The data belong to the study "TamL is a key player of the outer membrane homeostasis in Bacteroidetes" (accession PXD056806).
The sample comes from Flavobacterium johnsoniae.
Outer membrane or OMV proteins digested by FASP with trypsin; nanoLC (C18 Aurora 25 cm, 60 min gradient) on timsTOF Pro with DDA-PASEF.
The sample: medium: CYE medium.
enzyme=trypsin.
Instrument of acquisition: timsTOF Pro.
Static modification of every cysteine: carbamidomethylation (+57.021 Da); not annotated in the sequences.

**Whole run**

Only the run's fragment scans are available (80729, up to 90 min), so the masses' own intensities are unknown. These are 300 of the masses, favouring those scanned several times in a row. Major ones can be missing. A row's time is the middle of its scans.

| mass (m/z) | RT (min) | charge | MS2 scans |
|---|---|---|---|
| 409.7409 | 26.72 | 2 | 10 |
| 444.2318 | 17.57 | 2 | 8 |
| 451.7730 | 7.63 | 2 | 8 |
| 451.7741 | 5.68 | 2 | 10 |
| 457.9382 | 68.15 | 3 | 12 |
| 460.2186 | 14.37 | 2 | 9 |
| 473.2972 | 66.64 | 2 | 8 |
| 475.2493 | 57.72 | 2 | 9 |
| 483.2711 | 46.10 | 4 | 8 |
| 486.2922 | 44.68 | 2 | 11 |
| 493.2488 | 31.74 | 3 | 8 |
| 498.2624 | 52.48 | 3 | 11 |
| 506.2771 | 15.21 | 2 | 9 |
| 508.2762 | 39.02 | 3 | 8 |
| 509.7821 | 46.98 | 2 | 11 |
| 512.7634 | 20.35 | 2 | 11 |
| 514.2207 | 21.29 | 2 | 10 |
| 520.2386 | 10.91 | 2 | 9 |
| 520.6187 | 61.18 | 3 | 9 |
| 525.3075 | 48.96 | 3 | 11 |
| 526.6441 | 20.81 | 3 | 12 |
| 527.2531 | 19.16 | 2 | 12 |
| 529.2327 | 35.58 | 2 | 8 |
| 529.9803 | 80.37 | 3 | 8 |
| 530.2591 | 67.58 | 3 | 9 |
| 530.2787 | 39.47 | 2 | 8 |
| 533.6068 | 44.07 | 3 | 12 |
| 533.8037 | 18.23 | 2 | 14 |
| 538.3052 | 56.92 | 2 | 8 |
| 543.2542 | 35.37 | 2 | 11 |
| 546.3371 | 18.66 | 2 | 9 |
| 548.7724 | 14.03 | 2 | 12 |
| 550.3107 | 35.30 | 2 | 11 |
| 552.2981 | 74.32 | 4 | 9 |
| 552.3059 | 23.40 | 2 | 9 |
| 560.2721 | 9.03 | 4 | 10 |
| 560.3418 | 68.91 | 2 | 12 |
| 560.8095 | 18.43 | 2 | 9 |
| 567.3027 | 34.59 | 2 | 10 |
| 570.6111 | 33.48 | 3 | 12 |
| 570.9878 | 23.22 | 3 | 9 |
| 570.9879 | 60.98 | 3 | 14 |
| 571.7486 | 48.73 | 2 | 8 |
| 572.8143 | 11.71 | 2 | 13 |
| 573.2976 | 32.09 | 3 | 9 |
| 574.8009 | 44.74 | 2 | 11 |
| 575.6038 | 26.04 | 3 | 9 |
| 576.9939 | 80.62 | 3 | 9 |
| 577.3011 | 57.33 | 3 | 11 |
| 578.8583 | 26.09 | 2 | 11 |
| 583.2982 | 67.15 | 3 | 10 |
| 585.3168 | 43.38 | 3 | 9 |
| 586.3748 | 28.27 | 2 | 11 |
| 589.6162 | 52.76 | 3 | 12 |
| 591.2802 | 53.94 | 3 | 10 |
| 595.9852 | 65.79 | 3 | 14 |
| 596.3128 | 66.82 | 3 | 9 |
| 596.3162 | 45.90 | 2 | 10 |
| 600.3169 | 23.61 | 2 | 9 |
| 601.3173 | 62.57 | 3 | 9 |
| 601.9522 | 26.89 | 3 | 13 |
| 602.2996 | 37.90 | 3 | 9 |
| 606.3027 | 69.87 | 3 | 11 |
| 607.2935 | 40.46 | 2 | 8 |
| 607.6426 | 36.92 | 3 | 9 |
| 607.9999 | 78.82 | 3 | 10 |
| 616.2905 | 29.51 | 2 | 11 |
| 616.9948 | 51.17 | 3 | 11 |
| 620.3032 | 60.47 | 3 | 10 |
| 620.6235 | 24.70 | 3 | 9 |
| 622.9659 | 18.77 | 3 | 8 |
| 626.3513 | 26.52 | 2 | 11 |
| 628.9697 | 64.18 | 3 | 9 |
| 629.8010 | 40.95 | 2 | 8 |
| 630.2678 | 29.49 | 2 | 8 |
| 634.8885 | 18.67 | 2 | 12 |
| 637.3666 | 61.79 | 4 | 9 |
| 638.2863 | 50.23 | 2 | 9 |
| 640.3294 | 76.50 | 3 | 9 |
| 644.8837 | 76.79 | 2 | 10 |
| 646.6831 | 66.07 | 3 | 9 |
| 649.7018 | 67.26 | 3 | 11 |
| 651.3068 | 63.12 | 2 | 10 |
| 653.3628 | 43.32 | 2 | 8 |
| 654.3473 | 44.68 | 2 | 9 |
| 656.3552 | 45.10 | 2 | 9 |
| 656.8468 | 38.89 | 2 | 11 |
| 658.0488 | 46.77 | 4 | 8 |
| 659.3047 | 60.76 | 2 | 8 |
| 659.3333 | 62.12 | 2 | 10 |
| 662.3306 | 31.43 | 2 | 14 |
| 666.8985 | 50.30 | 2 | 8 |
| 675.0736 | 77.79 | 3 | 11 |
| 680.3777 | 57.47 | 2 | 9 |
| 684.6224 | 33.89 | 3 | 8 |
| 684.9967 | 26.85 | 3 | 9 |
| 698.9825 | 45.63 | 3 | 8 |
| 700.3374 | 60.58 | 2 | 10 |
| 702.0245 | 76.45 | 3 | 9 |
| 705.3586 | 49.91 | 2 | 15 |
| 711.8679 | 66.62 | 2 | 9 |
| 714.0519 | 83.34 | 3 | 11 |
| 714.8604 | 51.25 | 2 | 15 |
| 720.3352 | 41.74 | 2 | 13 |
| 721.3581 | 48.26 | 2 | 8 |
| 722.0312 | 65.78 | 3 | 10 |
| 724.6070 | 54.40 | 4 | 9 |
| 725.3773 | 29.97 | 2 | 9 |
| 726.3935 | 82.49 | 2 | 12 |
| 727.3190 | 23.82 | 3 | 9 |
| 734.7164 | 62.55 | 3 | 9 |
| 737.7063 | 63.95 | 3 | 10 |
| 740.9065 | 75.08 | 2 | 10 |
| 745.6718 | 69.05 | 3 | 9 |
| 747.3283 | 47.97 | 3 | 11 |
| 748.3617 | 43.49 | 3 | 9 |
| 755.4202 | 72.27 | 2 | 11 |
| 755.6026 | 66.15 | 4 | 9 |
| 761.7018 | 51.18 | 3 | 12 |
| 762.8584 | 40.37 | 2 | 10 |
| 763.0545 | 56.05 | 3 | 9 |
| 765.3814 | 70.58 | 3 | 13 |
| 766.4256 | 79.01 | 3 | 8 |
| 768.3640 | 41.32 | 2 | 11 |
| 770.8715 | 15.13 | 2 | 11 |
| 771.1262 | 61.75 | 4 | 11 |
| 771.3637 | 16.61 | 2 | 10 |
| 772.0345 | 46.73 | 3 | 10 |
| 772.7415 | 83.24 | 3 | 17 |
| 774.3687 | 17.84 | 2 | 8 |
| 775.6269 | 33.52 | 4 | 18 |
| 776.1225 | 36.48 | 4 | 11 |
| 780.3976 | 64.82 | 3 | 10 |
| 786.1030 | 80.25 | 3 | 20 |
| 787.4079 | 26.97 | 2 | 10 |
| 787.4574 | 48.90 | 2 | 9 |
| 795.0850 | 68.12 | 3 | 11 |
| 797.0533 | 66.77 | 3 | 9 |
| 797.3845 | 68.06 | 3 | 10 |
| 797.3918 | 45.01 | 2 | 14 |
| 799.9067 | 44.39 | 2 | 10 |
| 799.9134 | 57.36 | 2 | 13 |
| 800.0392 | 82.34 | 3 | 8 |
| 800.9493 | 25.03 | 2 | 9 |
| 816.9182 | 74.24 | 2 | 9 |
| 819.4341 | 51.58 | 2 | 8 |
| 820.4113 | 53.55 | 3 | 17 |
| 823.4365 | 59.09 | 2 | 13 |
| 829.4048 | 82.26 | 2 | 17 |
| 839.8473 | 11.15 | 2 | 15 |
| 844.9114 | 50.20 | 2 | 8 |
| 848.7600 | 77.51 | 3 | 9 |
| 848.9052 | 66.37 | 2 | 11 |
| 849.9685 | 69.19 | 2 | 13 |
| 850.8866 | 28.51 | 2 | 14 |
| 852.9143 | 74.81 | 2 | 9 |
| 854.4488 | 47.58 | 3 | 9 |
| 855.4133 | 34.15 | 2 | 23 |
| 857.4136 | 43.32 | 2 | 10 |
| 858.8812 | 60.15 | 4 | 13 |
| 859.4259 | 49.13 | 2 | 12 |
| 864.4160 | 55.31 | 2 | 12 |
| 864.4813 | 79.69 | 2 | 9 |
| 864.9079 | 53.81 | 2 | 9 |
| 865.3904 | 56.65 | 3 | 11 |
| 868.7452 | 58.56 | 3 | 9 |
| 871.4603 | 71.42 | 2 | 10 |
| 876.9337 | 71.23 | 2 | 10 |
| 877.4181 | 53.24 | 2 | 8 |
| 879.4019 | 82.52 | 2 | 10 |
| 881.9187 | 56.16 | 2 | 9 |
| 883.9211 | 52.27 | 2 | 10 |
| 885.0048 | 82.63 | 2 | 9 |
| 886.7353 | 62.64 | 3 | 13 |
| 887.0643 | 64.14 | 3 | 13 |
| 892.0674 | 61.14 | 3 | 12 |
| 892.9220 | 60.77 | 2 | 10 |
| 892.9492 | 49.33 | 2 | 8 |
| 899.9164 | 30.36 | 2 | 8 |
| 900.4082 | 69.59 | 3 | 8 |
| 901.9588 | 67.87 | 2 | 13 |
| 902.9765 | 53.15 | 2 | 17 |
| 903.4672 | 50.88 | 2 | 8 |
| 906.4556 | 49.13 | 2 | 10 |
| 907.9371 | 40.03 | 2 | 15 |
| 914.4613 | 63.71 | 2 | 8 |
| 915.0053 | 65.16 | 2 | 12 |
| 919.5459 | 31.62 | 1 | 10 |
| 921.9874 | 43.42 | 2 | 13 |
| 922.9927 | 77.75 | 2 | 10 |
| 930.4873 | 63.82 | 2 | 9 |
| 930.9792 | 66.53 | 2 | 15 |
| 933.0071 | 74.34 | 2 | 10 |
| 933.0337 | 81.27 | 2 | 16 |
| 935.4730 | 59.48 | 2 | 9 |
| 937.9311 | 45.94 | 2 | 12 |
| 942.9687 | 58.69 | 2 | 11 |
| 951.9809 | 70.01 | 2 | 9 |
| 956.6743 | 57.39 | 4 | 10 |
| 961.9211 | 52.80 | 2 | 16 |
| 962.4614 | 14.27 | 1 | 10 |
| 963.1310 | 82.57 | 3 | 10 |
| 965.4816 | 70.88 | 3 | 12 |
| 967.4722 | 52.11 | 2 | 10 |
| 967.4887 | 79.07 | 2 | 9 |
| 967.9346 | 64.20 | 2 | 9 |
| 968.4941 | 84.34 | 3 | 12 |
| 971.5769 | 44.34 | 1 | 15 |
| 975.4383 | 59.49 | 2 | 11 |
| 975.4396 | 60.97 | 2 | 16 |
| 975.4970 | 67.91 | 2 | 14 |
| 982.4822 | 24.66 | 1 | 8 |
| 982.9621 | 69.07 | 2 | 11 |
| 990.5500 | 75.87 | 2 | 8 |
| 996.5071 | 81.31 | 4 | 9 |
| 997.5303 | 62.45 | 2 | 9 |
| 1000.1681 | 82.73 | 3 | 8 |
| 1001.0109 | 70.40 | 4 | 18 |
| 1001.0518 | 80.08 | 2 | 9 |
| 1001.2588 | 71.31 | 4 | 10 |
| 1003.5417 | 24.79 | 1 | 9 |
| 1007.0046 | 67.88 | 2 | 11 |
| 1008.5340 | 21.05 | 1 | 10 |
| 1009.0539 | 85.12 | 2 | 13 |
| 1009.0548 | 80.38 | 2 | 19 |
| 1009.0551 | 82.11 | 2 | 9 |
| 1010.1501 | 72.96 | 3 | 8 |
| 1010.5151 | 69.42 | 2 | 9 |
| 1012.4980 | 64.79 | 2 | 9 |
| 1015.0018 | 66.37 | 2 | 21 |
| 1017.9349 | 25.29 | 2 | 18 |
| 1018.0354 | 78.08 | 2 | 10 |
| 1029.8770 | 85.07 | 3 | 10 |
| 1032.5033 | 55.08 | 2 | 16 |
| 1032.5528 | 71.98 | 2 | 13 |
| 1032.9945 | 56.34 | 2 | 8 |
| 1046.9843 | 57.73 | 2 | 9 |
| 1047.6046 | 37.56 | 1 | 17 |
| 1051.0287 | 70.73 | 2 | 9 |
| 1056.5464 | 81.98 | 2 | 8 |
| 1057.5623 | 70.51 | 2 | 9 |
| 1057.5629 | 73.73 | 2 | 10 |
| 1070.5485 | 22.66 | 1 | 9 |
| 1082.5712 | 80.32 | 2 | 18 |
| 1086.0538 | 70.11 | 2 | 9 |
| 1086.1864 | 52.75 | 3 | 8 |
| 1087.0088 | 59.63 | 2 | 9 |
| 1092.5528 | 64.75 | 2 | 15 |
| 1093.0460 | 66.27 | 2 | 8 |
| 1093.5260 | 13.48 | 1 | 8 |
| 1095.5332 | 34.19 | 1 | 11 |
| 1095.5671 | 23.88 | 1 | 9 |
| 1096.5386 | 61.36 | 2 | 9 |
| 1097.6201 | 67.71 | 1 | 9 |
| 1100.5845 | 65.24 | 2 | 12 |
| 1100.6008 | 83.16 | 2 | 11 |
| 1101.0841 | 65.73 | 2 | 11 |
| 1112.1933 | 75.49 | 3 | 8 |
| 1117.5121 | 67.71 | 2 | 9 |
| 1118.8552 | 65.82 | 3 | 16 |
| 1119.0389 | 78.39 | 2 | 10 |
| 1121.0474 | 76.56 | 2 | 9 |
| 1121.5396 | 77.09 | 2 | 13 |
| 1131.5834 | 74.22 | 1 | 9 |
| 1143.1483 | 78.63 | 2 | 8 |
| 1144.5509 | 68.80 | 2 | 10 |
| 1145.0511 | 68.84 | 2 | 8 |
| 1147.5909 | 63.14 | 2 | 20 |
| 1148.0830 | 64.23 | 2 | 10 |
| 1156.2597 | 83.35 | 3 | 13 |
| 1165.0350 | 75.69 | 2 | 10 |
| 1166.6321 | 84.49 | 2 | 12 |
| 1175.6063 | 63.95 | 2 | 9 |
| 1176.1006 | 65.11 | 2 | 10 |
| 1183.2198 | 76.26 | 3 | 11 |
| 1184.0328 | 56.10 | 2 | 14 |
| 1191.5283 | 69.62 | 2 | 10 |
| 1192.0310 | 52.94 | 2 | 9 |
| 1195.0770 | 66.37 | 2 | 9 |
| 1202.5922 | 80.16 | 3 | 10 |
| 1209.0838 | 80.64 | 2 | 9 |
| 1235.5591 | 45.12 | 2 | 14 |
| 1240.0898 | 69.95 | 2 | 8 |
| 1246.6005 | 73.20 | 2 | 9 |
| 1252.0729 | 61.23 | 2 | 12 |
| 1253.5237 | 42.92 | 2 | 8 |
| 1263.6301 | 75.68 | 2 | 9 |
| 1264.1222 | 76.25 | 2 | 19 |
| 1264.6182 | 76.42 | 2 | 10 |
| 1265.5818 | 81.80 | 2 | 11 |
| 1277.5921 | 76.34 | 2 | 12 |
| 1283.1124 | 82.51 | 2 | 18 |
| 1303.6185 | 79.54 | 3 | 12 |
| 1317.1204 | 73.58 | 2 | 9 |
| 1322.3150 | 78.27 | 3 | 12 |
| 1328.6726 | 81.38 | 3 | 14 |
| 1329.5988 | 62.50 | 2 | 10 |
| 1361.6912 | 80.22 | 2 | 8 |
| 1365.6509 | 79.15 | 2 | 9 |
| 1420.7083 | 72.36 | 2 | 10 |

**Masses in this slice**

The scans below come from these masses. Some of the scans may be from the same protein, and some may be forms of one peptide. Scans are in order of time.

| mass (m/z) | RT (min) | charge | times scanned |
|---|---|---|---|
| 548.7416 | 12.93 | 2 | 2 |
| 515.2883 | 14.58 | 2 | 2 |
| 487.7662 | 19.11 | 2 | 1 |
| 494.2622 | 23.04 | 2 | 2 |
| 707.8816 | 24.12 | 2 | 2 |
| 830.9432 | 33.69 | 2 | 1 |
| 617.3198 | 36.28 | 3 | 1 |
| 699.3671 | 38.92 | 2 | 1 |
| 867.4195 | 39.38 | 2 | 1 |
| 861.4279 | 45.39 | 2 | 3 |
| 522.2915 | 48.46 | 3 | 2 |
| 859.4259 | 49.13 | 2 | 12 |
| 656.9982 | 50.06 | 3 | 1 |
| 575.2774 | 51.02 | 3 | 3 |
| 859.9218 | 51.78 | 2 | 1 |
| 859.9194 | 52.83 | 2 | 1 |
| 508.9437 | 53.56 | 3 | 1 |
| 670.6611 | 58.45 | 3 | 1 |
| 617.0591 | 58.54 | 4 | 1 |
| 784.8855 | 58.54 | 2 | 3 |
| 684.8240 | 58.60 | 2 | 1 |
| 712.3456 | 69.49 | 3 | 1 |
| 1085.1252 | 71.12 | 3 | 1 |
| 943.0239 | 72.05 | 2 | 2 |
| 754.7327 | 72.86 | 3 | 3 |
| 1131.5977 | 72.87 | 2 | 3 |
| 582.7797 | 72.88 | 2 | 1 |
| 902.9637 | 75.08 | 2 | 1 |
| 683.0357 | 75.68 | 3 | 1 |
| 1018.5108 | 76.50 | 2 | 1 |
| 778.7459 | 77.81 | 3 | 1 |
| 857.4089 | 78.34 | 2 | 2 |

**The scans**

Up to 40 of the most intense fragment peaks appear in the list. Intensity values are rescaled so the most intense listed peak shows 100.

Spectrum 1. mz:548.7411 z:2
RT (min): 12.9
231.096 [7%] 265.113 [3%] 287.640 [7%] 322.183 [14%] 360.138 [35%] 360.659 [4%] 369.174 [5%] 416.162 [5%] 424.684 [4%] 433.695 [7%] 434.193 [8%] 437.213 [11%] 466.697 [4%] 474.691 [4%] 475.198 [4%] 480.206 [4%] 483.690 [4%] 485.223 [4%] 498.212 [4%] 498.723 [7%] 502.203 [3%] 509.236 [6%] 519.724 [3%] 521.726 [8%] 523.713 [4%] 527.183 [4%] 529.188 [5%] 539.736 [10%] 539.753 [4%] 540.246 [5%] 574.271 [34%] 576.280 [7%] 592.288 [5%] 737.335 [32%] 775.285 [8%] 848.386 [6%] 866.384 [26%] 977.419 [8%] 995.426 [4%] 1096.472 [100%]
Putative peptide: TEEYHDFR
Estimated confidence: very strong, 99%
Not ruled out: -
Fragment assignments:
  1096.47 prec
  360.14 b3
  574.27 y4
  737.34 y5
  866.38 y6
  322.18 y2
  437.21 y3
  539.74 prec-H2O^2
  775.29 b6
  977.42 y7-H2O
  433.70 y6^2
  287.64 y4^2
  231.10 b2
  369.17 y5^2
  360.66 y5-NH3^2
  995.43 y7
  424.68 y6-H2O^2
  498.21 y7^2

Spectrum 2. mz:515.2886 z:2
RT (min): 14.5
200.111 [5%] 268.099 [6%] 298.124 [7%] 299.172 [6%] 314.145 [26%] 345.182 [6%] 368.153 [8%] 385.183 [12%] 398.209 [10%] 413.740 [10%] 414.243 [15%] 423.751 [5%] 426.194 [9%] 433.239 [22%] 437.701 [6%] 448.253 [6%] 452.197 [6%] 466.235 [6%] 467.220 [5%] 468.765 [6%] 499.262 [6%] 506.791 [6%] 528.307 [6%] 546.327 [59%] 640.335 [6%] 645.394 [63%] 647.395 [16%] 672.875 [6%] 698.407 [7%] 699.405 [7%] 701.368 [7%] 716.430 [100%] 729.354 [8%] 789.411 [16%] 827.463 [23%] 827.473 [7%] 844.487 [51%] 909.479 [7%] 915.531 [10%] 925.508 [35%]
Putative peptide: NAQAVLAQSK
Estimated confidence: very strong, 99%
Not ruled out: -
Fragment assignments:
  716.43 y7
  645.39 y6
  546.33 y5
  844.49 y8
  314.15 b3
  827.46 y8-NH3
  433.24 y4
  385.18 b4
  915.53 y9
  413.74 y8-H2O^2
  368.15 b4-NH3
  699.41 y7-NH3
  528.31 y5-H2O
  299.17 QAV internal
  466.24 b5-H2O
  345.18 y3-NH3
  467.22 b5-NH3

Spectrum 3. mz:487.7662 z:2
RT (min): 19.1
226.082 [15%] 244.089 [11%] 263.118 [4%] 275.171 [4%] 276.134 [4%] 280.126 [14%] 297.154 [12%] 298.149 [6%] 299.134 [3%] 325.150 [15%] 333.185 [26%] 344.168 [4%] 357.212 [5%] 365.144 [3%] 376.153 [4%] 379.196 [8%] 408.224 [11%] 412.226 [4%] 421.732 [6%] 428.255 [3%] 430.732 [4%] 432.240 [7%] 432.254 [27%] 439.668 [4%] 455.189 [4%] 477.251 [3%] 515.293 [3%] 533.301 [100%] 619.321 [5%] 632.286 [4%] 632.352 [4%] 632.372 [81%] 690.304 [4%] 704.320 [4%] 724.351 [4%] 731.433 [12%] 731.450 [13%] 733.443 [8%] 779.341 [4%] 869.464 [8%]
Putative peptide: ENVVTVGTR
Estimated confidence: very strong, 99%
Not ruled out: -
Fragment assignments:
  533.30 y5
  632.37 y6
  432.25 y4
  333.19 y3
  226.08 b2-H2O
  325.15 b3-H2O
  731.43 y7
  244.09 b2
  357.21 y7-H2O^2
  515.29 y5-H2O

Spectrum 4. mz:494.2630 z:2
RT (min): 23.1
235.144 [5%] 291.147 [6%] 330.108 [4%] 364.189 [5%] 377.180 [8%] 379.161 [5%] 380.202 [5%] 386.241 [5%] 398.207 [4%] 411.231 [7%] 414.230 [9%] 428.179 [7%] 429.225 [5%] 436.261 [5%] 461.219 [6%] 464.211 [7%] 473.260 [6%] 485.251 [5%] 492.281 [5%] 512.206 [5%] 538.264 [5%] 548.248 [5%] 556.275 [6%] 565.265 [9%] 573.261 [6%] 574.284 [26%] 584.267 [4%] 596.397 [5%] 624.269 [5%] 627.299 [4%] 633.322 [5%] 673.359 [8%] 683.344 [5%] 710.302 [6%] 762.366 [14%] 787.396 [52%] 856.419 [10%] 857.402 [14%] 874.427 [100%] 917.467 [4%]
Putative peptide: ISNVYTYK
Estimated confidence: very strong, 99%
Not ruled out: -
Fragment assignments:
  874.43 y7
  787.40 y6
  574.28 y4
  857.40 y7-NH3
  856.42 y7-H2O
  414.23 b4
  673.36 y5
  377.18 NVY internal
  411.23 y3
  428.18 YTY internal
  464.21 SNVY internal
  556.28 y4-H2O
  485.25 prec-H2O^2
  386.24 a4

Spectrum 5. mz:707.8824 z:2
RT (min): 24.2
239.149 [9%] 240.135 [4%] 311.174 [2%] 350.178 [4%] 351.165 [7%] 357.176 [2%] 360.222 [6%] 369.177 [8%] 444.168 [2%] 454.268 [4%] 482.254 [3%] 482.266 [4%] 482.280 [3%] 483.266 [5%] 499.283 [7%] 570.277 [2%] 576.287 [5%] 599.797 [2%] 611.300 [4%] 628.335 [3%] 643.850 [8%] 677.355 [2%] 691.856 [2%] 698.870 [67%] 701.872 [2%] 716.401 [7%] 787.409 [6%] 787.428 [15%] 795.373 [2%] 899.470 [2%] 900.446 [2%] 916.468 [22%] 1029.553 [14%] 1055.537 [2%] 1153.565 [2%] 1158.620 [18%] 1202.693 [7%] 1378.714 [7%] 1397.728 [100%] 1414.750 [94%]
Putative peptide: QKEIEANELNVK
Estimated confidence: very strong, 99%
Not ruled out: -
Fragment assignments:
  1414.75 prec
  698.87 prec-H2O^2
  916.47 y8
  1158.62 y10
  787.43 y7
  1029.55 y9
  239.15 b2-H2O
  369.18 b3-NH3
  643.85 y11^2
  499.28 b4
  716.40 y6
  360.22 y3
  576.29 b10-H2O^2
  240.14 b2-NH3
  611.30 b5-NH3
  482.27 b4-NH3
  628.34 b5
  357.18 NEL internal
  1055.54 b9
  444.17 EANE internal

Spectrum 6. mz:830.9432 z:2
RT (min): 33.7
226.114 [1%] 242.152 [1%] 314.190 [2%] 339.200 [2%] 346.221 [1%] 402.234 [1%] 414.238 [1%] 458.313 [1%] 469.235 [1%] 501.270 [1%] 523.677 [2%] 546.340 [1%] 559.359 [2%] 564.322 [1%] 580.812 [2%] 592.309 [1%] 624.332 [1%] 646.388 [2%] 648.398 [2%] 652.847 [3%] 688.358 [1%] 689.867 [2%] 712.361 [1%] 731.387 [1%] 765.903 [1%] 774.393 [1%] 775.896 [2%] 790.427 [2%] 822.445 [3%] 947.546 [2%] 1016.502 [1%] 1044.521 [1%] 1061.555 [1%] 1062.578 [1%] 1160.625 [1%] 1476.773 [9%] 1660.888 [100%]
Putative peptide: IATAGSVDDGKSTLIGR
Estimated confidence: very strong, 99%
Not ruled out: -
Fragment assignments:
  1660.89 prec
  1476.77 y15
  652.85 y13^2
  822.45 prec-NH3^2
  646.39 y6
  580.81 y11^2
  559.36 y5
  339.20 b4-H2O
  624.33 y12^2
  765.90 y16-NH3^2
  458.31 y4
  688.36 y14^2
  501.27 b6
  1044.52 y10-NH3
  774.39 y16^2
  414.24 b5
  1160.63 y11
  1061.56 y10

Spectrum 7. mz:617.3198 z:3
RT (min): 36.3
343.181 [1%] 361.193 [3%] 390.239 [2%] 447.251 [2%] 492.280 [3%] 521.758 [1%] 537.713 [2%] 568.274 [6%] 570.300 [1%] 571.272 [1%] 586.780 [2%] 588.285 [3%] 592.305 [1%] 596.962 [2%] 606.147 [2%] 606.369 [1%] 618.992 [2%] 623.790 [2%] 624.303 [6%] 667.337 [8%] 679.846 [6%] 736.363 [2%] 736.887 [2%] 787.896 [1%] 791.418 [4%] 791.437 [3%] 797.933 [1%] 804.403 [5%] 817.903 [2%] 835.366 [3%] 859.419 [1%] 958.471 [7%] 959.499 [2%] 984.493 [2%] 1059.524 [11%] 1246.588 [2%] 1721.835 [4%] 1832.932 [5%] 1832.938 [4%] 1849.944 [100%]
Putative peptide: KSYIIADTPGHVEYTR
Estimated confidence: very strong, 99%
Not ruled out: -
Fragment assignments:
  1849.94 prec
  1059.52 y9
  667.34 y5
  958.47 y8
  679.85 y12^2
  568.27 y4
  804.40 y6
  1721.84 y15
  791.44 b7
  492.28 b4
  361.19 b3-H2O
  390.24 YII internal
  817.90 y14^2
  787.90 b14^2
  521.76 y9-NH3^2
  592.31 b11^2

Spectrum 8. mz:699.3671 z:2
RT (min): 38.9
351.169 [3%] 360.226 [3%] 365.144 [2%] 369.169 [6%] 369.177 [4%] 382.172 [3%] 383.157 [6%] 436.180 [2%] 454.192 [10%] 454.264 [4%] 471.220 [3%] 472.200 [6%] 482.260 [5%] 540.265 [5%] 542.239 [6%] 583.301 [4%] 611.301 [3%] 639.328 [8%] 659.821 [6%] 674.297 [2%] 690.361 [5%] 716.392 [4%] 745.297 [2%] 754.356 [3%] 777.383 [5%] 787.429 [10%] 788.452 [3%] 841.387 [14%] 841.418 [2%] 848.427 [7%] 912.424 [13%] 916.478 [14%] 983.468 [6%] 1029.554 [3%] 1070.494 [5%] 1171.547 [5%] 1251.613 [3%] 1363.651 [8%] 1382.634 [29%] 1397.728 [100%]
Relative to scan 5, this peptide measures about 17.03 Da lighter. Shared peaks include that scan's y3, y6, y7, y8 and y9. Shifted by that mass: scan 5's b4 to 482.26, b5 to 611.30.
Putative peptide: [-17.0265]-QKEIEANELNVK
Estimated confidence: very strong, 99%
Not ruled out: -
Fragment assignments:
  1397.73 prec
  916.48 y8
  787.43 y7
  690.36 prec-H2O^2
  482.26 b4
  454.26 a4
  716.39 y6
  369.18 b3
  611.30 b5
  351.17 b3-H2O
  360.23 y3
  1251.61 b11
  1029.55 y9

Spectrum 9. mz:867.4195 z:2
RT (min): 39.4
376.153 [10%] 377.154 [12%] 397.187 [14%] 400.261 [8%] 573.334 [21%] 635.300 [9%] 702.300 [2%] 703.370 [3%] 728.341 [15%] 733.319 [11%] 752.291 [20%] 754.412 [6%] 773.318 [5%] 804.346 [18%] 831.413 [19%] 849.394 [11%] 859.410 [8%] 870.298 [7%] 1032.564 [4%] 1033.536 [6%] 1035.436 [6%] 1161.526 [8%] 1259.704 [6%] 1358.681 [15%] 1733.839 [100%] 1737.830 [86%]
Putative peptide: M[+15.9949]EVVNNSIEEQANLK
Estimated confidence: weak, 60%
Not ruled out: -
Fragment assignments:
  1733.84 prec
  573.33 y5
  831.41 y7
  1358.68 y12
  376.15 b3
  1161.53 b10
  773.32 b7-NH3

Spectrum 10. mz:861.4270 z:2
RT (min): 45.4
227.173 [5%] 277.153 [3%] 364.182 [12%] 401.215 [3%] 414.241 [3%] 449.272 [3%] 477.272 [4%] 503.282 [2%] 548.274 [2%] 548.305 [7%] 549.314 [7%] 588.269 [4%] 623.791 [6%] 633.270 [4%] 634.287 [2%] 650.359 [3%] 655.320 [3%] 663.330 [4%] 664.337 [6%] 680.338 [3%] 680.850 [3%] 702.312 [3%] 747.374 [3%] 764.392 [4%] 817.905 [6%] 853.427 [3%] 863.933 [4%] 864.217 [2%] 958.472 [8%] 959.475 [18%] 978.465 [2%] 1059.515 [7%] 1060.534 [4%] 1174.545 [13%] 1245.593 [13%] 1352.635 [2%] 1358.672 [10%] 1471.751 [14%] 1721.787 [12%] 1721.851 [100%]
Relative to scan 7, this peptide measures about 128.10 Da lighter. Shared peaks include scan 7's y8, y9 and y14^2. Shifted by that mass: scan 7's b4 to 364.18 (b3 here), b7 to 663.33 (b6 here).
Putative peptide: SYIIADTPGHVEYTR
Estimated confidence: very strong, 99%
Not ruled out: -
Fragment assignments:
  1721.85 prec
  1471.75 y13
  1174.55 y10
  1245.59 y11
  364.18 b3
  1358.67 y12
  958.47 y8
  548.31 b5
  1059.52 y9
  817.91 y14^2
  477.27 b4
  764.39 b7
  663.33 b6
  449.27 a4

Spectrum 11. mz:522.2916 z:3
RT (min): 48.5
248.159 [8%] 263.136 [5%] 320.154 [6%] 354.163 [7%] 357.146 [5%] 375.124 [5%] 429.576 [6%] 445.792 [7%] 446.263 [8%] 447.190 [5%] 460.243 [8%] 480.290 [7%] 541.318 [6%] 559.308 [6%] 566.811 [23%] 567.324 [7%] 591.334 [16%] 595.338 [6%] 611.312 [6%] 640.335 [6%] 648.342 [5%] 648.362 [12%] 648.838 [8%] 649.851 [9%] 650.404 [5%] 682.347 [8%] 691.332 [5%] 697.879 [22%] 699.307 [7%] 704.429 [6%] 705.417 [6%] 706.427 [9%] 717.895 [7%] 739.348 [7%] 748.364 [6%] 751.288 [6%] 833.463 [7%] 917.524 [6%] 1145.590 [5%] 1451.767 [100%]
Putative peptide: IGVYNGKELLETTK
Estimated confidence: very strong, 99%
Not ruled out: -
Fragment assignments:
  1451.77 y13
  566.81 y10^2
  697.88 y12^2
  591.33 y5
  648.84 y11^2+i
  248.16 y2
  460.24 y4-H2O
  833.46 y7
  648.34 y11^2
  263.14 VY internal

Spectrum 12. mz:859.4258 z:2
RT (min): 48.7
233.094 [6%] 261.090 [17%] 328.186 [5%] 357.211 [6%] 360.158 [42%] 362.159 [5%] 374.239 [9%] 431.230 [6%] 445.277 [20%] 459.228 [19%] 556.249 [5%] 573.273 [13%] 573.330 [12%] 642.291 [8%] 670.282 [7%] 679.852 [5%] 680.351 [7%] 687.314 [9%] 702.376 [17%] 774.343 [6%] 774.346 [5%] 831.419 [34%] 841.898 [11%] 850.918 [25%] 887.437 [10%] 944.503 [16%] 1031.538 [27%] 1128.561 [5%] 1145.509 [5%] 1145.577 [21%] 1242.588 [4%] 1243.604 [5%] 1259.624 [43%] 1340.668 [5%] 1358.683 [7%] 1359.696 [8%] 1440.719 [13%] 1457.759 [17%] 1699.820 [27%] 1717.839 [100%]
Putative peptide: MEVVNNSIEEQANLK
Estimated confidence: very strong, 99%
Not ruled out: -
Fragment assignments:
  1717.84 prec
  1259.62 y11
  360.16 b3
  831.42 y7
  1031.54 y9
  850.92 prec-NH3^2
  1145.58 y10
  445.28 y4
  459.23 b4
  261.09 b2
  1457.76 y13
  702.38 y6
  944.50 y8
  1440.72 y13-NH3
  573.27 b5
  573.33 y5
  887.44 b8
  374.24 y3
  687.31 b6
  1359.70 y12+i
  670.28 b6-NH3
  1358.68 y12
  680.35 y12^2+i
  431.23 a4
  233.09 a2
  357.21 y3-NH3
  679.85 y12^2
  1340.67 y12-H2O
  556.25 b5-NH3
  328.19 EVV internal
  1128.56 y10-NH3
  774.35 b7
  1145.51 b10
  1242.59 y11-NH3

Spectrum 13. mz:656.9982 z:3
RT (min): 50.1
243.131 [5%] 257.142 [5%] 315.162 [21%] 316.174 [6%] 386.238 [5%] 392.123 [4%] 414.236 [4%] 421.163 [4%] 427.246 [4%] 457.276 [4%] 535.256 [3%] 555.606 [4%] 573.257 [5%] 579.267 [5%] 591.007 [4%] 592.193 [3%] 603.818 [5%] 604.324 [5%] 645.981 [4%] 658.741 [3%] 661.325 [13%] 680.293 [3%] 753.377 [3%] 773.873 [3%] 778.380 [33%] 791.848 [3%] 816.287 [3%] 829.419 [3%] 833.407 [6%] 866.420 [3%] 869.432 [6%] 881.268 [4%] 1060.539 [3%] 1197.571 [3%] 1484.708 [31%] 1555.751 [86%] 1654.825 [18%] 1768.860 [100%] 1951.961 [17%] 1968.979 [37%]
Putative peptide: SINVAYDFVRGEKEEGR
Estimated confidence: strong, 90%
Not ruled out: -
Fragment assignments:
  1768.86 y15
  1555.75 y13
  1968.98 prec
  778.38 y13^2
  1484.71 y12
  315.16 b3
  1654.83 y14
  661.33 y11^2
  869.43 b15^2
  604.32 y10^2+i
  386.24 a4
  603.82 y10^2
  414.24 b4

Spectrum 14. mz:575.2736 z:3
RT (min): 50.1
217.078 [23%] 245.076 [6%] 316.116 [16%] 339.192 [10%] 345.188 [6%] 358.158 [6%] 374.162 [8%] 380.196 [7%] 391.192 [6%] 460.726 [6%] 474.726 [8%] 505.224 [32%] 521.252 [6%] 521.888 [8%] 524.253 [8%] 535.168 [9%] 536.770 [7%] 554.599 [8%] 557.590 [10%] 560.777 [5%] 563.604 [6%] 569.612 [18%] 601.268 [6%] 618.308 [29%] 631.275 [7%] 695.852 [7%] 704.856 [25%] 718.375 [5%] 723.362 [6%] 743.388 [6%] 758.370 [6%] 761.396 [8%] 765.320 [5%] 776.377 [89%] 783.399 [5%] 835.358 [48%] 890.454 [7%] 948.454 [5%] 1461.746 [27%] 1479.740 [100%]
Putative peptide: DEAFRDTIGTIDEGGK
Estimated confidence: strong, 90%
Not ruled out: -
Fragment assignments:
  1479.74 y14
  776.38 y8
  835.36 b7
  505.22 y5
  618.31 y6
  704.86 y13^2
  316.12 b3
  474.73 b8^2
  695.85 y13-H2O^2
  758.37 y8-H2O
  601.27 b5-H2O
  245.08 b2
  358.16 IDE internal

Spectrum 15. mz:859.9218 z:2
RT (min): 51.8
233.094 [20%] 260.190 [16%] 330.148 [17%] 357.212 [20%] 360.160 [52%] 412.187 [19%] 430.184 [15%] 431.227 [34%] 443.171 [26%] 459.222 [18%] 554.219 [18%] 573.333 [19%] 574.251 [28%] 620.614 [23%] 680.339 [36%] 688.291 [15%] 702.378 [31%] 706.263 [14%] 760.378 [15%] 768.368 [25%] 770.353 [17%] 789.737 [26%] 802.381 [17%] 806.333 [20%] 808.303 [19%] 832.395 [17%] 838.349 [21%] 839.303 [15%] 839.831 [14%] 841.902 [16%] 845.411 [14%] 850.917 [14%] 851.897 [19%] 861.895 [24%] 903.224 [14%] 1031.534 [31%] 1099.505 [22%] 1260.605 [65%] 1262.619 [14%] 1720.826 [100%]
Putative peptide: MEVVN[+0.9840]NSIEEQANLK
Estimated confidence: weak, 40%
Not ruled out: MEVVNN[+0.9840]SIEEQANLK - very weak, 30%
The site of the modification is ambiguous.
Fragment assignments, taking the likeliest candidate:
  1260.61 y11
  360.16 b3
  680.34 y12^2
  702.38 y6
  1031.53 y9
  574.25 b5
  357.21 y3-NH3
  233.09 a2
  573.33 y5
  459.22 b4
  688.29 b6
  850.92 prec-H2O^2

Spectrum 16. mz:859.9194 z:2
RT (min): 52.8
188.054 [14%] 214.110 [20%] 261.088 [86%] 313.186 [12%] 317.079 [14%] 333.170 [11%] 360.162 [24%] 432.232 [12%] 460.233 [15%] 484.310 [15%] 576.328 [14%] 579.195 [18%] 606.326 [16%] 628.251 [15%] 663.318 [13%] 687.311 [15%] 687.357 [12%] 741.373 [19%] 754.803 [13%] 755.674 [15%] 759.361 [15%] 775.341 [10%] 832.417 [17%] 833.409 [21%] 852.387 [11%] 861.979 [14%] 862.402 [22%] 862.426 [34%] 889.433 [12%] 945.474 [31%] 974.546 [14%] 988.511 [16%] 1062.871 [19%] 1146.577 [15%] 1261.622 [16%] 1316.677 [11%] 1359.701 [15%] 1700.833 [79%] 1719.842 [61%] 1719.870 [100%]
Putative peptide: MEVVNNSIEEQ[+0.9840]ANLK
Estimated confidence: weak, 40%
Not ruled out: MEVVNNSIEEQAN[+0.9840]LK - very weak, 15%; MEVVNN[+0.9840]SIEEQANLK - very weak, 5%
The site of the modification is ambiguous.
Fragment assignments, taking the likeliest candidate:
  261.09 b2
  945.47 y8
  360.16 b3
  832.42 y7
  1146.58 y10
  1359.70 y12
  687.31 b6

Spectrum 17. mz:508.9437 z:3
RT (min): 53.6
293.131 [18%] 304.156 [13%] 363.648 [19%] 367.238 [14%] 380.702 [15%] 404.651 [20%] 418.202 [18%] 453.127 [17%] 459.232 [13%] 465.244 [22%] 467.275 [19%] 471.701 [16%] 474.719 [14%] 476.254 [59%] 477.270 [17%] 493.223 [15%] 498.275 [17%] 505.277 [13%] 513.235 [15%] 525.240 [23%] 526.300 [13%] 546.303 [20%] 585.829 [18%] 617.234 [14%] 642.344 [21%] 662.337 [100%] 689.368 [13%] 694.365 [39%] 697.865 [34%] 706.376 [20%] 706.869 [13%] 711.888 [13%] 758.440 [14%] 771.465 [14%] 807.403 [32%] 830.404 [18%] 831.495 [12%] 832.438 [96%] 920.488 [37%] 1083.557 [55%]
Putative peptide: LQSLYLNFKNER
Estimated confidence: very strong, 99%
Not ruled out: -
Fragment assignments:
  1083.56 y8
  920.49 y7
  697.87 y11-NH3^2
  807.40 y6
  642.34 y10^2
  706.38 y11^2
  546.30 y4
  418.20 y3
  477.27 SLYL internal
  304.16 y2

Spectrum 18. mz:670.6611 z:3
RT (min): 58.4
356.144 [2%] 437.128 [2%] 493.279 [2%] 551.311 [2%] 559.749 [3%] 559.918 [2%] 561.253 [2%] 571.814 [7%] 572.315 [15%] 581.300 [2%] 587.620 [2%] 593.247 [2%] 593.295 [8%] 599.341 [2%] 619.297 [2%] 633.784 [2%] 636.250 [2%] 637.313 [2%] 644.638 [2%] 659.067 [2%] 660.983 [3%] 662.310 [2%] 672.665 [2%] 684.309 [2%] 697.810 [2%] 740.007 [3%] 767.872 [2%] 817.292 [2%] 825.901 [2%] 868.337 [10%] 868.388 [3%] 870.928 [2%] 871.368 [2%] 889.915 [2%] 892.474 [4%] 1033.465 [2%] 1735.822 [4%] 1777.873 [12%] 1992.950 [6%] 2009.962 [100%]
Putative peptide: TMKDYNDIHFELIDQK
Estimated confidence: strong, 90%
Not ruled out: -
Fragment assignments:
  2009.96 prec
  1777.87 y14
  868.34 b7
  593.30 y14^3
  571.81 y9^2
  892.47 y7
  1735.82 b14
  559.75 b9^2
  868.39 b14^2
  697.81 b11^2
  599.34 y5-NH3
  767.87 y12^2

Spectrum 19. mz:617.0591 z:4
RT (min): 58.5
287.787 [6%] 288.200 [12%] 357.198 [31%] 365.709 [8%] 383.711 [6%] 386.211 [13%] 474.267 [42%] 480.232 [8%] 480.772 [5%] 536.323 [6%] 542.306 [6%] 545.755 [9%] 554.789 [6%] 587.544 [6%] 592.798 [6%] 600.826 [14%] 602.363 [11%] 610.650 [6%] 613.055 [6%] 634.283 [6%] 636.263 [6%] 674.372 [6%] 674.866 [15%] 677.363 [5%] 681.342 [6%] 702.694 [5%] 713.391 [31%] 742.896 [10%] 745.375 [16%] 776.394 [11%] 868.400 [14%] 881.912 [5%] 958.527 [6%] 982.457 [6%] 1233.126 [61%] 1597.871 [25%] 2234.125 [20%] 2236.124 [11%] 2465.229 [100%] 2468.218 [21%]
Putative peptide: TMKDYNDIHFELIDQKGEIR
Estimated confidence: strong, 90%
Not ruled out: -
Fragment assignments:
  474.27 y4
  713.39 y6-NH3
  357.20 y6-NH3^2
  1597.87 y13
  600.83 y10^2
  868.40 b14^2
  288.20 y2
  602.36 y5
  742.90 y12^2
  365.71 y6^2
  674.37 y11^2
  958.53 y8

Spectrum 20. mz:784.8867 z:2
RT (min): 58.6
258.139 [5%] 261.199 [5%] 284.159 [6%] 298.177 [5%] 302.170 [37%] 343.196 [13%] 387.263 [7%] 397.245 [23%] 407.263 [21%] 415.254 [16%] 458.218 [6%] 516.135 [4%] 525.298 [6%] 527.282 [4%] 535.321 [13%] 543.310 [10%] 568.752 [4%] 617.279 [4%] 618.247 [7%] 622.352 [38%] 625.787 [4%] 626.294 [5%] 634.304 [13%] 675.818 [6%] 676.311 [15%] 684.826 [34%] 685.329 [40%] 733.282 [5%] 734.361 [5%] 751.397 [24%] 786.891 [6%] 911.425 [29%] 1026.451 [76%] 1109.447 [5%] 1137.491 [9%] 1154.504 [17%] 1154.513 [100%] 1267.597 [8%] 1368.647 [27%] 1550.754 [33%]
Putative peptide: TVTLQDCESQFLK
Estimated confidence: very strong, 99%
Not ruled out: -
Fragment assignments:
  1154.51 y9
  1026.45 y8
  685.33 y11^2+i
  622.35 y5
  302.17 b3
  684.83 y11^2
  911.43 y7
  1368.65 y11
  751.40 y6
  397.25 b4-H2O
  407.26 y3
  415.25 b4
  676.31 y11-NH3^2
  634.30 y10^2
  535.32 y4
  343.20 TLQ internal
  543.31 b5
  1137.49 y9-NH3
  1267.60 y10
  675.82 y11-H2O^2
  525.30 b5-H2O
  284.16 b3-H2O
  734.36 y12^2
  626.29 y10-NH3^2+i
  568.75 y9-H2O^2
  625.79 y10-NH3^2

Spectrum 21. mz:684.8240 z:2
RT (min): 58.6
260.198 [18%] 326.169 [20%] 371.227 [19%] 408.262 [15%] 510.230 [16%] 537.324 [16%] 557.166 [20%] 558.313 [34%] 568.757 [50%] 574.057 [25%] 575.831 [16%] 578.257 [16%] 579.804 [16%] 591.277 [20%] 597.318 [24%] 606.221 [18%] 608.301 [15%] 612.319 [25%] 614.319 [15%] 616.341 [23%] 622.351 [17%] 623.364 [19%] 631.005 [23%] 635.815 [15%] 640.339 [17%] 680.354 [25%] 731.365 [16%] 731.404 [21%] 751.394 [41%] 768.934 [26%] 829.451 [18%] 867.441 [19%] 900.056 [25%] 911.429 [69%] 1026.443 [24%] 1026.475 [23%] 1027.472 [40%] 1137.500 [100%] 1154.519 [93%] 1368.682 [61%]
Compared with scan 20, this peptide measures about 200.13 Da lighter. Recurring here: that scan's y5, y6, y7, y8 and y9.
Putative peptide: TLQDCESQFLK
Estimated confidence: very strong, 99%
Not ruled out: -
Fragment assignments:
  1137.50 y9-NH3
  1154.52 y9
  911.43 y7
  568.76 y9-H2O^2
  751.39 y6
  1026.44 y8
  326.17 b3-NH3
  260.20 y2
  622.35 y5

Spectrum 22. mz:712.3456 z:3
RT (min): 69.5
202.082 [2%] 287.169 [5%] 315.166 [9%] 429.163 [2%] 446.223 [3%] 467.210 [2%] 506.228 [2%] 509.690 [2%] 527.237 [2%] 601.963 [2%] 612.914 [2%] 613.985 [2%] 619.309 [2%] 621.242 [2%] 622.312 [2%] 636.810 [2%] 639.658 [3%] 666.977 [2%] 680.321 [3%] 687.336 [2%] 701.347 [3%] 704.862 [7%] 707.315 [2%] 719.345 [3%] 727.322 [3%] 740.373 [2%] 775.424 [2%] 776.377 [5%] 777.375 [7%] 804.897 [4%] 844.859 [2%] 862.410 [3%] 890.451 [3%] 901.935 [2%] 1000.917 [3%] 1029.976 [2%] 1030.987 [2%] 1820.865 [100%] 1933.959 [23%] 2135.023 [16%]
Against scan 14, the neutral mass is about 411.22 Da heavier. Shared peaks include scan 14's y8 and y13^2. Shifted by that mass, divided by the ion's charge: that scan's b3 to 727.32 (b7 here), b8^2 to 680.32 (b12^2 here).
Putative peptide: SNLPDEAFRDTIGTIDEGGK
Estimated confidence: strong, 90%
Not ruled out: -
Fragment assignments:
  1820.87 y17
  1933.96 y18
  2135.02 prec
  315.17 b3
  704.86 y13^2
  776.38 y8
  287.17 a3
  804.90 y15^2
  727.32 b7
  862.41 y16^2
  680.32 b12^2
  719.35 y7
  701.35 y7-H2O
  901.94 y17-H2O^2
  202.08 b2
  622.31 y12-H2O^2
  740.37 y14^2
  527.24 b5

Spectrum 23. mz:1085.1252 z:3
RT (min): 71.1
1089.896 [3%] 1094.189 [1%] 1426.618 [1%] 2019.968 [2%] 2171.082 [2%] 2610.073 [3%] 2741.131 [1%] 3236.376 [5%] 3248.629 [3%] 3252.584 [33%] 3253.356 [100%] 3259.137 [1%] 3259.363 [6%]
Putative peptide: N[+0.9840]GTQLECTNCTACIDECDHIMESVGLPK
Estimated confidence: weak, 40%
Not ruled out: NGTQ[+0.9840]LECTNCTACIDECDHIMESVGLPK - very weak, 10%; NGTQLECTNCTACIDECDHIMESVGLPK with an M+1 precursor - very weak, 5%
Fragment assignments, taking the likeliest candidate:
  3253.36 prec
  2610.07 y22
  1426.62 y24^2

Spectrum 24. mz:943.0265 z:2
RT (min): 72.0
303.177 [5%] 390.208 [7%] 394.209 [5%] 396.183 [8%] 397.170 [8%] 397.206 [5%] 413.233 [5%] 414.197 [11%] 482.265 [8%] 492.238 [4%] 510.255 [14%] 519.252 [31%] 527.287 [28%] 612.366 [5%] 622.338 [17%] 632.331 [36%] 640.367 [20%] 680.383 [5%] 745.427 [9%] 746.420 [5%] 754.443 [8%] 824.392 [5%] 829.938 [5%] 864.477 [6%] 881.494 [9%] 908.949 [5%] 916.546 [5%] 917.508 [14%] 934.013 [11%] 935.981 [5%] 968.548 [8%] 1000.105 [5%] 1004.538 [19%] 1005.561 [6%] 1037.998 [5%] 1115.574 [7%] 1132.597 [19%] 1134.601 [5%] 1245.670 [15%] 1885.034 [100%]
Putative peptide: ILNGEILQSTAIIESQR
Estimated confidence: very strong, 99%
Not ruled out: -
Fragment assignments:
  1885.03 prec
  632.33 y5
  519.25 y4
  527.29 b5
  640.37 b6
  1004.54 y9
  1132.60 y10
  1245.67 y11
  510.26 b5-NH3
  917.51 y8
  414.20 LNGE internal
  934.01 prec-H2O^2
  881.49 b8
  745.43 y6
  968.55 b9
  390.21 y3
  1115.57 y10-NH3
  864.48 b8-NH3
  829.94 y15^2
  303.18 y2

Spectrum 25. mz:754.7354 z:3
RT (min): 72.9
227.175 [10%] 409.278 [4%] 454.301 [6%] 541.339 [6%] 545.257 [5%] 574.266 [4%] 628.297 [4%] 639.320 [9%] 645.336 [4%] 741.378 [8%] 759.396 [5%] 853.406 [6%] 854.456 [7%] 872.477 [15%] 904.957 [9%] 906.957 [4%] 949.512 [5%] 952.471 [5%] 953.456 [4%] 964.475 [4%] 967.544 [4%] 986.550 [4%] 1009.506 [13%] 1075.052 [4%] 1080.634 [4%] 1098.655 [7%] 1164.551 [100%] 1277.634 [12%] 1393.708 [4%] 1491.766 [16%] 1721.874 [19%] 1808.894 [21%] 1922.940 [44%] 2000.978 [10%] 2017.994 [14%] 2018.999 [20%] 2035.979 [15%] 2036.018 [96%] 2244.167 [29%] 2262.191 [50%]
Putative peptide: LLLNSTETIIPDVSKDDFNK
Estimated confidence: very strong, 99%
Not ruled out: -
Fragment assignments:
  1164.55 y10
  2036.02 y18
  2262.19 prec
  1922.94 y17
  1808.89 y16
  2019.00 y18-NH3
  1721.87 y15
  1491.77 y13
  872.48 b8
  2017.99 y18-H2O
  1009.51 y18-H2O^2
  1277.63 y11
  227.18 b2
  639.32 y11^2
  904.96 y16^2
  854.46 b8-H2O
  1098.66 b10
  454.30 b4
  541.34 b5
  853.41 y7
  952.47 y8
  953.46 y17-NH3^2
  967.54 b9-H2O
  1075.05 y19^2
  574.27 y10-NH3^2
  1080.63 b10-H2O

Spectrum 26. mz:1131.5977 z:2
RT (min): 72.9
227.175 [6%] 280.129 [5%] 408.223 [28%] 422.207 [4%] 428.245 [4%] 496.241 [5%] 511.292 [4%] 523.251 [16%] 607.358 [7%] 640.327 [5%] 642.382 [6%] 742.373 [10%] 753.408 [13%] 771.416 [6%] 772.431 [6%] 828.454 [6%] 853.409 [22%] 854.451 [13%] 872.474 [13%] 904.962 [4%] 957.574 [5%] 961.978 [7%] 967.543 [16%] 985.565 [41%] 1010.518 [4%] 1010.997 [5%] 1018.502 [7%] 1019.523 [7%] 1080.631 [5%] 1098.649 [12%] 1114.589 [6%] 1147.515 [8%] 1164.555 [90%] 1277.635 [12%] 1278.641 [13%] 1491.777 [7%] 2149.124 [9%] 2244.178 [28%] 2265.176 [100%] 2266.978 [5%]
Same neutral mass as scan 25, in a different charge state and at about the same time. Shared peaks include scan 25's b2, b8, b10, y7, y10, y11, y13 and y16^2.
Putative peptide: LLLNSTETIIPDVSKDDFNK
Estimated confidence: very strong, 99%
Not ruled out: -
Fragment assignments:
  1164.56 y10
  985.57 b9
  408.22 y3
  853.41 y7
  967.54 b9-H2O
  523.25 y4
  1278.64 y11+i
  854.45 b8-H2O
  872.47 b8
  753.41 b7-H2O
  1098.65 b10
  1277.64 y11
  2149.12 y19
  1147.52 y10-NH3
  961.98 y17^2
  1491.78 y13
  1018.50 y18^2
  771.42 b7
  227.18 b2
  642.38 b6
  1080.63 b10-H2O
  904.96 y16^2

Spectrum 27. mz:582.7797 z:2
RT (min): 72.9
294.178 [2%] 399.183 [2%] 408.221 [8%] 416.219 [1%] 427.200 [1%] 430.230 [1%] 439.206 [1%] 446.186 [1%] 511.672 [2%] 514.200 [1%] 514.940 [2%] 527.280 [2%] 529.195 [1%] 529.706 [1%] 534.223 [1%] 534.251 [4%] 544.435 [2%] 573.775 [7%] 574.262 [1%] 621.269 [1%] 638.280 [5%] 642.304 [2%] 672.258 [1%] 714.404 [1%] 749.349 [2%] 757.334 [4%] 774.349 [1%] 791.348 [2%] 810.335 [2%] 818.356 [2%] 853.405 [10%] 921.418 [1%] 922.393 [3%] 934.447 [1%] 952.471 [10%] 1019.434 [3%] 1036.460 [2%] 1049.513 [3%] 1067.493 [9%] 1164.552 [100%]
Putative peptide: PDVSKDDFNK
Estimated confidence: very strong, 99%
Not ruled out: -
Fragment assignments:
  1164.55 prec
  853.41 y7
  952.47 y8
  1067.49 y9
  408.22 y3
  573.78 prec-H2O^2
  638.28 y5
  757.33 b7
  534.25 y9^2
  399.18 b4
  642.30 b6
  749.35 y6-NH3
  527.28 b5
  446.19 SKDD internal
  427.20 y7^2
  430.23 DVSK internal
  574.26 prec-NH3^2
  934.45 y8-H2O

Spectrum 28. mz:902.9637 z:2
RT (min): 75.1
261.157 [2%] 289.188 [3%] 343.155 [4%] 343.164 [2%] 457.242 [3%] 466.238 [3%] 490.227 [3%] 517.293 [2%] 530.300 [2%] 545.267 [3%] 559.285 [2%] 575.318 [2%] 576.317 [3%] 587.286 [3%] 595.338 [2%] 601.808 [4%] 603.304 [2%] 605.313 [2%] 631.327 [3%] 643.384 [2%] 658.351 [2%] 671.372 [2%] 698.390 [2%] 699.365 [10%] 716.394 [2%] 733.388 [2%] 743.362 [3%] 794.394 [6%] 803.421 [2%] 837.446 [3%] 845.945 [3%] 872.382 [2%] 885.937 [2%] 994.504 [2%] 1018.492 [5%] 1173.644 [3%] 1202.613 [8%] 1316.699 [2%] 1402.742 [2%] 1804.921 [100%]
Putative peptide: NN[+0.9840]LFLLASHYNIDAAK
Estimated confidence: strong, 85%
Not ruled out: N[+0.9840]NLFLLASHYNIDAAK - very weak, 15%
The site of the modification is ambiguous.
Fragment assignments, taking the likeliest candidate:
  1804.92 prec
  699.37 b6-NH3
  1202.61 y11
  794.39 y7
  1018.49 y9
  601.81 y11^2
  490.23 b4
  289.19 y3
  466.24 y8^2
  837.45 y15-NH3^2
  545.27 y10^2
  845.95 y15^2
  698.39 b6-H2O
  517.29 y5
  575.32 a5
  658.35 y12^2
  343.16 b3
  994.50 b9-NH3
  603.30 b5
  716.39 b6

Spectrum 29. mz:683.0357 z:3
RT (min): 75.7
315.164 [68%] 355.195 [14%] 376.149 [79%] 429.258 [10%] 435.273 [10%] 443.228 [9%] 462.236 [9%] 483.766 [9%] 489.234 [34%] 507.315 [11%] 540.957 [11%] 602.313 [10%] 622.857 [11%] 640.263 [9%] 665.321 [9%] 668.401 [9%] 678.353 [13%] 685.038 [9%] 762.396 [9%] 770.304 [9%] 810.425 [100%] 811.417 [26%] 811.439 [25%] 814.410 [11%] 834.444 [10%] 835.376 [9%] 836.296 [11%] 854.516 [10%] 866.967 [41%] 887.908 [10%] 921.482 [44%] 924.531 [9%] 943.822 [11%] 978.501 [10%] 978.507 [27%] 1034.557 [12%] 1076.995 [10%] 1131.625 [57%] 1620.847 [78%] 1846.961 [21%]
Putative peptide: TVNLPDYIPLSMSAIEKR
Estimated confidence: strong, 90%
Not ruled out: -
Fragment assignments:
  810.43 y14^2
  376.15 PDY internal
  315.16 b3
  1131.63 y10
  921.48 y8
  866.97 y15^2
  489.23 LPDY internal
  1846.96 y16
  1034.56 y9
  622.86 y11^2
  834.44 y7

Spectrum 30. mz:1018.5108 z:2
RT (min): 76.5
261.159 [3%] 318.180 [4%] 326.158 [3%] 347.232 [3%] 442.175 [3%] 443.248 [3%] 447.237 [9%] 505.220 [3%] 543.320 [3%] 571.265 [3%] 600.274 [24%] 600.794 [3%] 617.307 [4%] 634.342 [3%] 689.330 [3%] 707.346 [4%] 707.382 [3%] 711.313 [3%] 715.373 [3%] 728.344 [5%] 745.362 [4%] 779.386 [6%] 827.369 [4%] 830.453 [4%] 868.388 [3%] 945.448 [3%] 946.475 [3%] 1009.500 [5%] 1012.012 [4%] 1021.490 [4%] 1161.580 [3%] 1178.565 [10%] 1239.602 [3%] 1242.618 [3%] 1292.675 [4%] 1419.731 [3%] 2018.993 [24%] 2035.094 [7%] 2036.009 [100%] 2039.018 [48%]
Putative peptide: QNFNLQLETEITSAWNK
Estimated confidence: strong, 90%
Not ruled out: -
Fragment assignments:
  2036.01 prec
  600.27 b5-NH3
  1178.57 y10
  447.24 y3
  1009.50 prec-H2O^2
  728.34 b6-NH3
  617.31 b5
  745.36 b6
  1419.73 y12
  689.33 y6-NH3
  261.16 y2

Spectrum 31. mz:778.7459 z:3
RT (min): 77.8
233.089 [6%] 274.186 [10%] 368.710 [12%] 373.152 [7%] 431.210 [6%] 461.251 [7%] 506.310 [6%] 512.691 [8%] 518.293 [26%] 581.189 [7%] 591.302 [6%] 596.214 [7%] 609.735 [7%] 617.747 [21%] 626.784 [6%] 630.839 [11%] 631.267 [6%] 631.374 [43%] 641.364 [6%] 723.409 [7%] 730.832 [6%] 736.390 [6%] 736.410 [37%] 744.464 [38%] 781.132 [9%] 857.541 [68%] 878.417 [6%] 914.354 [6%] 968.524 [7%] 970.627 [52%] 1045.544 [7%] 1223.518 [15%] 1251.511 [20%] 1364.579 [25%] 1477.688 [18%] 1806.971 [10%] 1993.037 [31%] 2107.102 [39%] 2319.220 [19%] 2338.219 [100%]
Putative peptide: NINWDNHDNQILILISQGVK
Estimated confidence: strong, 90%
Not ruled out: -
Fragment assignments:
  857.54 y8
  970.63 y9
  631.37 y6
  2107.10 y18
  744.46 y7
  1993.04 y17
  518.29 y5
  1364.58 b11
  617.75 b10-NH3^2
  1251.51 b10
  1477.69 b12
  1223.52 a10
  1806.97 y16
  1045.54 y18-NH3^2
  730.83 b12-NH3^2

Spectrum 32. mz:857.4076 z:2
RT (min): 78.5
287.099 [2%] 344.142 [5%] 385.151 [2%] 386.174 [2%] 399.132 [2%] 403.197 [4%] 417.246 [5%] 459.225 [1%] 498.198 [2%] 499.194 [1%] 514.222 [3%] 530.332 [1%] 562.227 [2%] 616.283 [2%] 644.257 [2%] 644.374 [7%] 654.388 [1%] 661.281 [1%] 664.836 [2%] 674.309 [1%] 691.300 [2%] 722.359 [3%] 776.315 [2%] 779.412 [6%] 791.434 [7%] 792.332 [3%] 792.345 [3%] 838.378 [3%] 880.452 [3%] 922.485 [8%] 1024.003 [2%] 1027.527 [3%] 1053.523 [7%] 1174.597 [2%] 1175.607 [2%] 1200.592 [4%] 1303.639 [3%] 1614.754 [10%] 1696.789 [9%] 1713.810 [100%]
Putative peptide: VN[+0.9840]GNQFMMFNIIER
Estimated confidence: moderate, 80%
Not ruled out: VNGN[+0.9840]QFMMFNIIER - very weak, 15%
The site of the modification is ambiguous.
Fragment assignments, taking the likeliest candidate:
  1713.81 prec
  1614.75 y13
  922.49 y7
  1053.52 y8
  644.37 y5
  791.43 y6
  417.25 y3
  1200.59 y9
  514.22 b5
  792.33 b7
  287.10 N[+0.9840]GN internal
  386.17 b4
  664.84 y10^2
  644.26 b6-NH3
  530.33 y4

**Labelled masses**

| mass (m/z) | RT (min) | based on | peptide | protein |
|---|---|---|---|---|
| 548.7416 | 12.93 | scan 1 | TEEYHDFR | sulfate adenylyltransferase (A0A1J7BW58) |
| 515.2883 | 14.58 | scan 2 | NAQAVLAQSK | Outer membrane efflux protein (A5FGB1) |
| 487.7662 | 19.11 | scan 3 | ENVVTVGTR | fumarylacetoacetase (A0A1M6V0W7) |
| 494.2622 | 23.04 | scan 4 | ISNVYTYK | 4Fe-4S ferredoxin, iron-sulfur binding domain protein (A5FGW2) |
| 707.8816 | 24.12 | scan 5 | QKEIEANELNVK | Outer membrane efflux protein (A5FGB1) |
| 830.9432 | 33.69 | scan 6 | IATAGSVDDGKSTLIGR | sulfate adenylyltransferase (A0A1J7BW58) |
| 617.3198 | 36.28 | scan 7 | KSYIIADTPGHVEYTR | sulfate adenylyltransferase (A0A1J7BW58) |
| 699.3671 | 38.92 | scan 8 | [-17.0265]-QKEIEANELNVK | Outer membrane efflux protein (A5FGB1) |
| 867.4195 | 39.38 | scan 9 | M[+15.9949]EVVNNSIEEQANLK (uncertain) | Outer membrane efflux protein (A5FGB1), if the peptide is right |
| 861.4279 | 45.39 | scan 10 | SYIIADTPGHVEYTR | sulfate adenylyltransferase (A0A1J7BW58) |
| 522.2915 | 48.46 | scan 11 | IGVYNGKELLETTK | 4Fe-4S ferredoxin, iron-sulfur binding domain protein (A5FGW2) |
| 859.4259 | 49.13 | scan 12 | MEVVNNSIEEQANLK | Outer membrane efflux protein (A5FGB1) |
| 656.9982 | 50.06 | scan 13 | SINVAYDFVRGEKEEGR | 4Fe-4S ferredoxin, iron-sulfur binding domain protein (A5FGW2) |
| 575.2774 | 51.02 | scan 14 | DEAFRDTIGTIDEGGK | 4Fe-4S ferredoxin, iron-sulfur binding domain protein (A5FGW2) |
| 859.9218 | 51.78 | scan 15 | MEVVN[+0.9840]NSIEEQANLK (only a guess) | Outer membrane efflux protein (A5FGB1), if the peptide is right |
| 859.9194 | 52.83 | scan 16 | MEVVNNSIEEQ[+0.9840]ANLK (only a guess) | Outer membrane efflux protein (A5FGB1), if the peptide is right |
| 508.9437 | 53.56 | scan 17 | LQSLYLNFKNER | Outer membrane efflux protein (A5FGB1) |
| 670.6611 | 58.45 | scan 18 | TMKDYNDIHFELIDQK | 4Fe-4S ferredoxin, iron-sulfur binding domain protein (A5FGW2) |
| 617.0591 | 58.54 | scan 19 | TMKDYNDIHFELIDQKGEIR | 4Fe-4S ferredoxin, iron-sulfur binding domain protein (A5FGW2) |
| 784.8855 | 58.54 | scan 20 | TVTLQDCESQFLK | Outer membrane efflux protein (A5FGB1) |
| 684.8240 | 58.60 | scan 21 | TLQDCESQFLK | Outer membrane efflux protein (A5FGB1) |
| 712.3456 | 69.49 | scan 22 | SNLPDEAFRDTIGTIDEGGK | 4Fe-4S ferredoxin, iron-sulfur binding domain protein (A5FGW2) |
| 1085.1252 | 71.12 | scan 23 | N[+0.9840]GTQLECTNCTACIDECDHIMESVGLPK (only a guess) | 4Fe-4S ferredoxin, iron-sulfur binding domain protein (A5FGW2), if the peptide is right |
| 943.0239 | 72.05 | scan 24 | ILNGEILQSTAIIESQR | Response regulator receiver protein (A5FI58) |
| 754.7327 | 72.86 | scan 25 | LLLNSTETIIPDVSKDDFNK | Outer membrane efflux protein (A5FGB1) |
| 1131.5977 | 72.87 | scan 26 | LLLNSTETIIPDVSKDDFNK | Outer membrane efflux protein (A5FGB1) |
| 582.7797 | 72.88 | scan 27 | PDVSKDDFNK | Outer membrane efflux protein (A5FGB1) |
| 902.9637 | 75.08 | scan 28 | NN[+0.9840]LFLLASHYNIDAAK (site uncertain) | Outer membrane efflux protein (A5FGB1) |
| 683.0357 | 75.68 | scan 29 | TVNLPDYIPLSMSAIEKR | Response regulator receiver protein (A5FI58) |
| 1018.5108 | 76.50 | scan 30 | QNFNLQLETEITSAWNK | Outer membrane efflux protein (A5FGB1) |
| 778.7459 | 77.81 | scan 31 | NINWDNHDNQILILISQGVK | Response regulator receiver protein (A5FI58) |
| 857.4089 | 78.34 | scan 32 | VN[+0.9840]GNQFMMFNIIER (site uncertain) | 4Fe-4S ferredoxin, iron-sulfur binding domain protein (A5FGW2) |

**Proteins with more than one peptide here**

- Scans 1, 6, 7 and 10: 4 peptides of sulfate adenylyltransferase (BKM63_08505, A0A1J7BW58). These scans cover residues 6-22, 81-96 and 233-240 of its 414 residues.
- Scans 2, 5, 8, 12, 17, 20, 21, 25, 26, 27, 28 and 30: 10 peptides of Outer membrane efflux protein (Fjoh_2733, A5FGB1). These scans cover residues 22-50, 178-224, 251-262, 309-318 and 322-338 of its 415 residues. Scans 9, 15 and 16 may belong here too.
- Scans 4, 11, 13, 14, 18, 19, 22 and 32: 8 peptides of 4Fe-4S ferredoxin, iron-sulfur binding domain protein (Fjoh_2539, A5FGW2). These scans cover residues 2-21, 57-70, 237-253, 381-388, 393-412 and 449-462 of its 472 residues. Scan 23 may belong here too.
- Scans 24, 29 and 31: 3 peptides of Response regulator receiver protein (Fjoh_2083, A5FI58). These scans cover residues 135-151 and 157-194 of its 222 residues.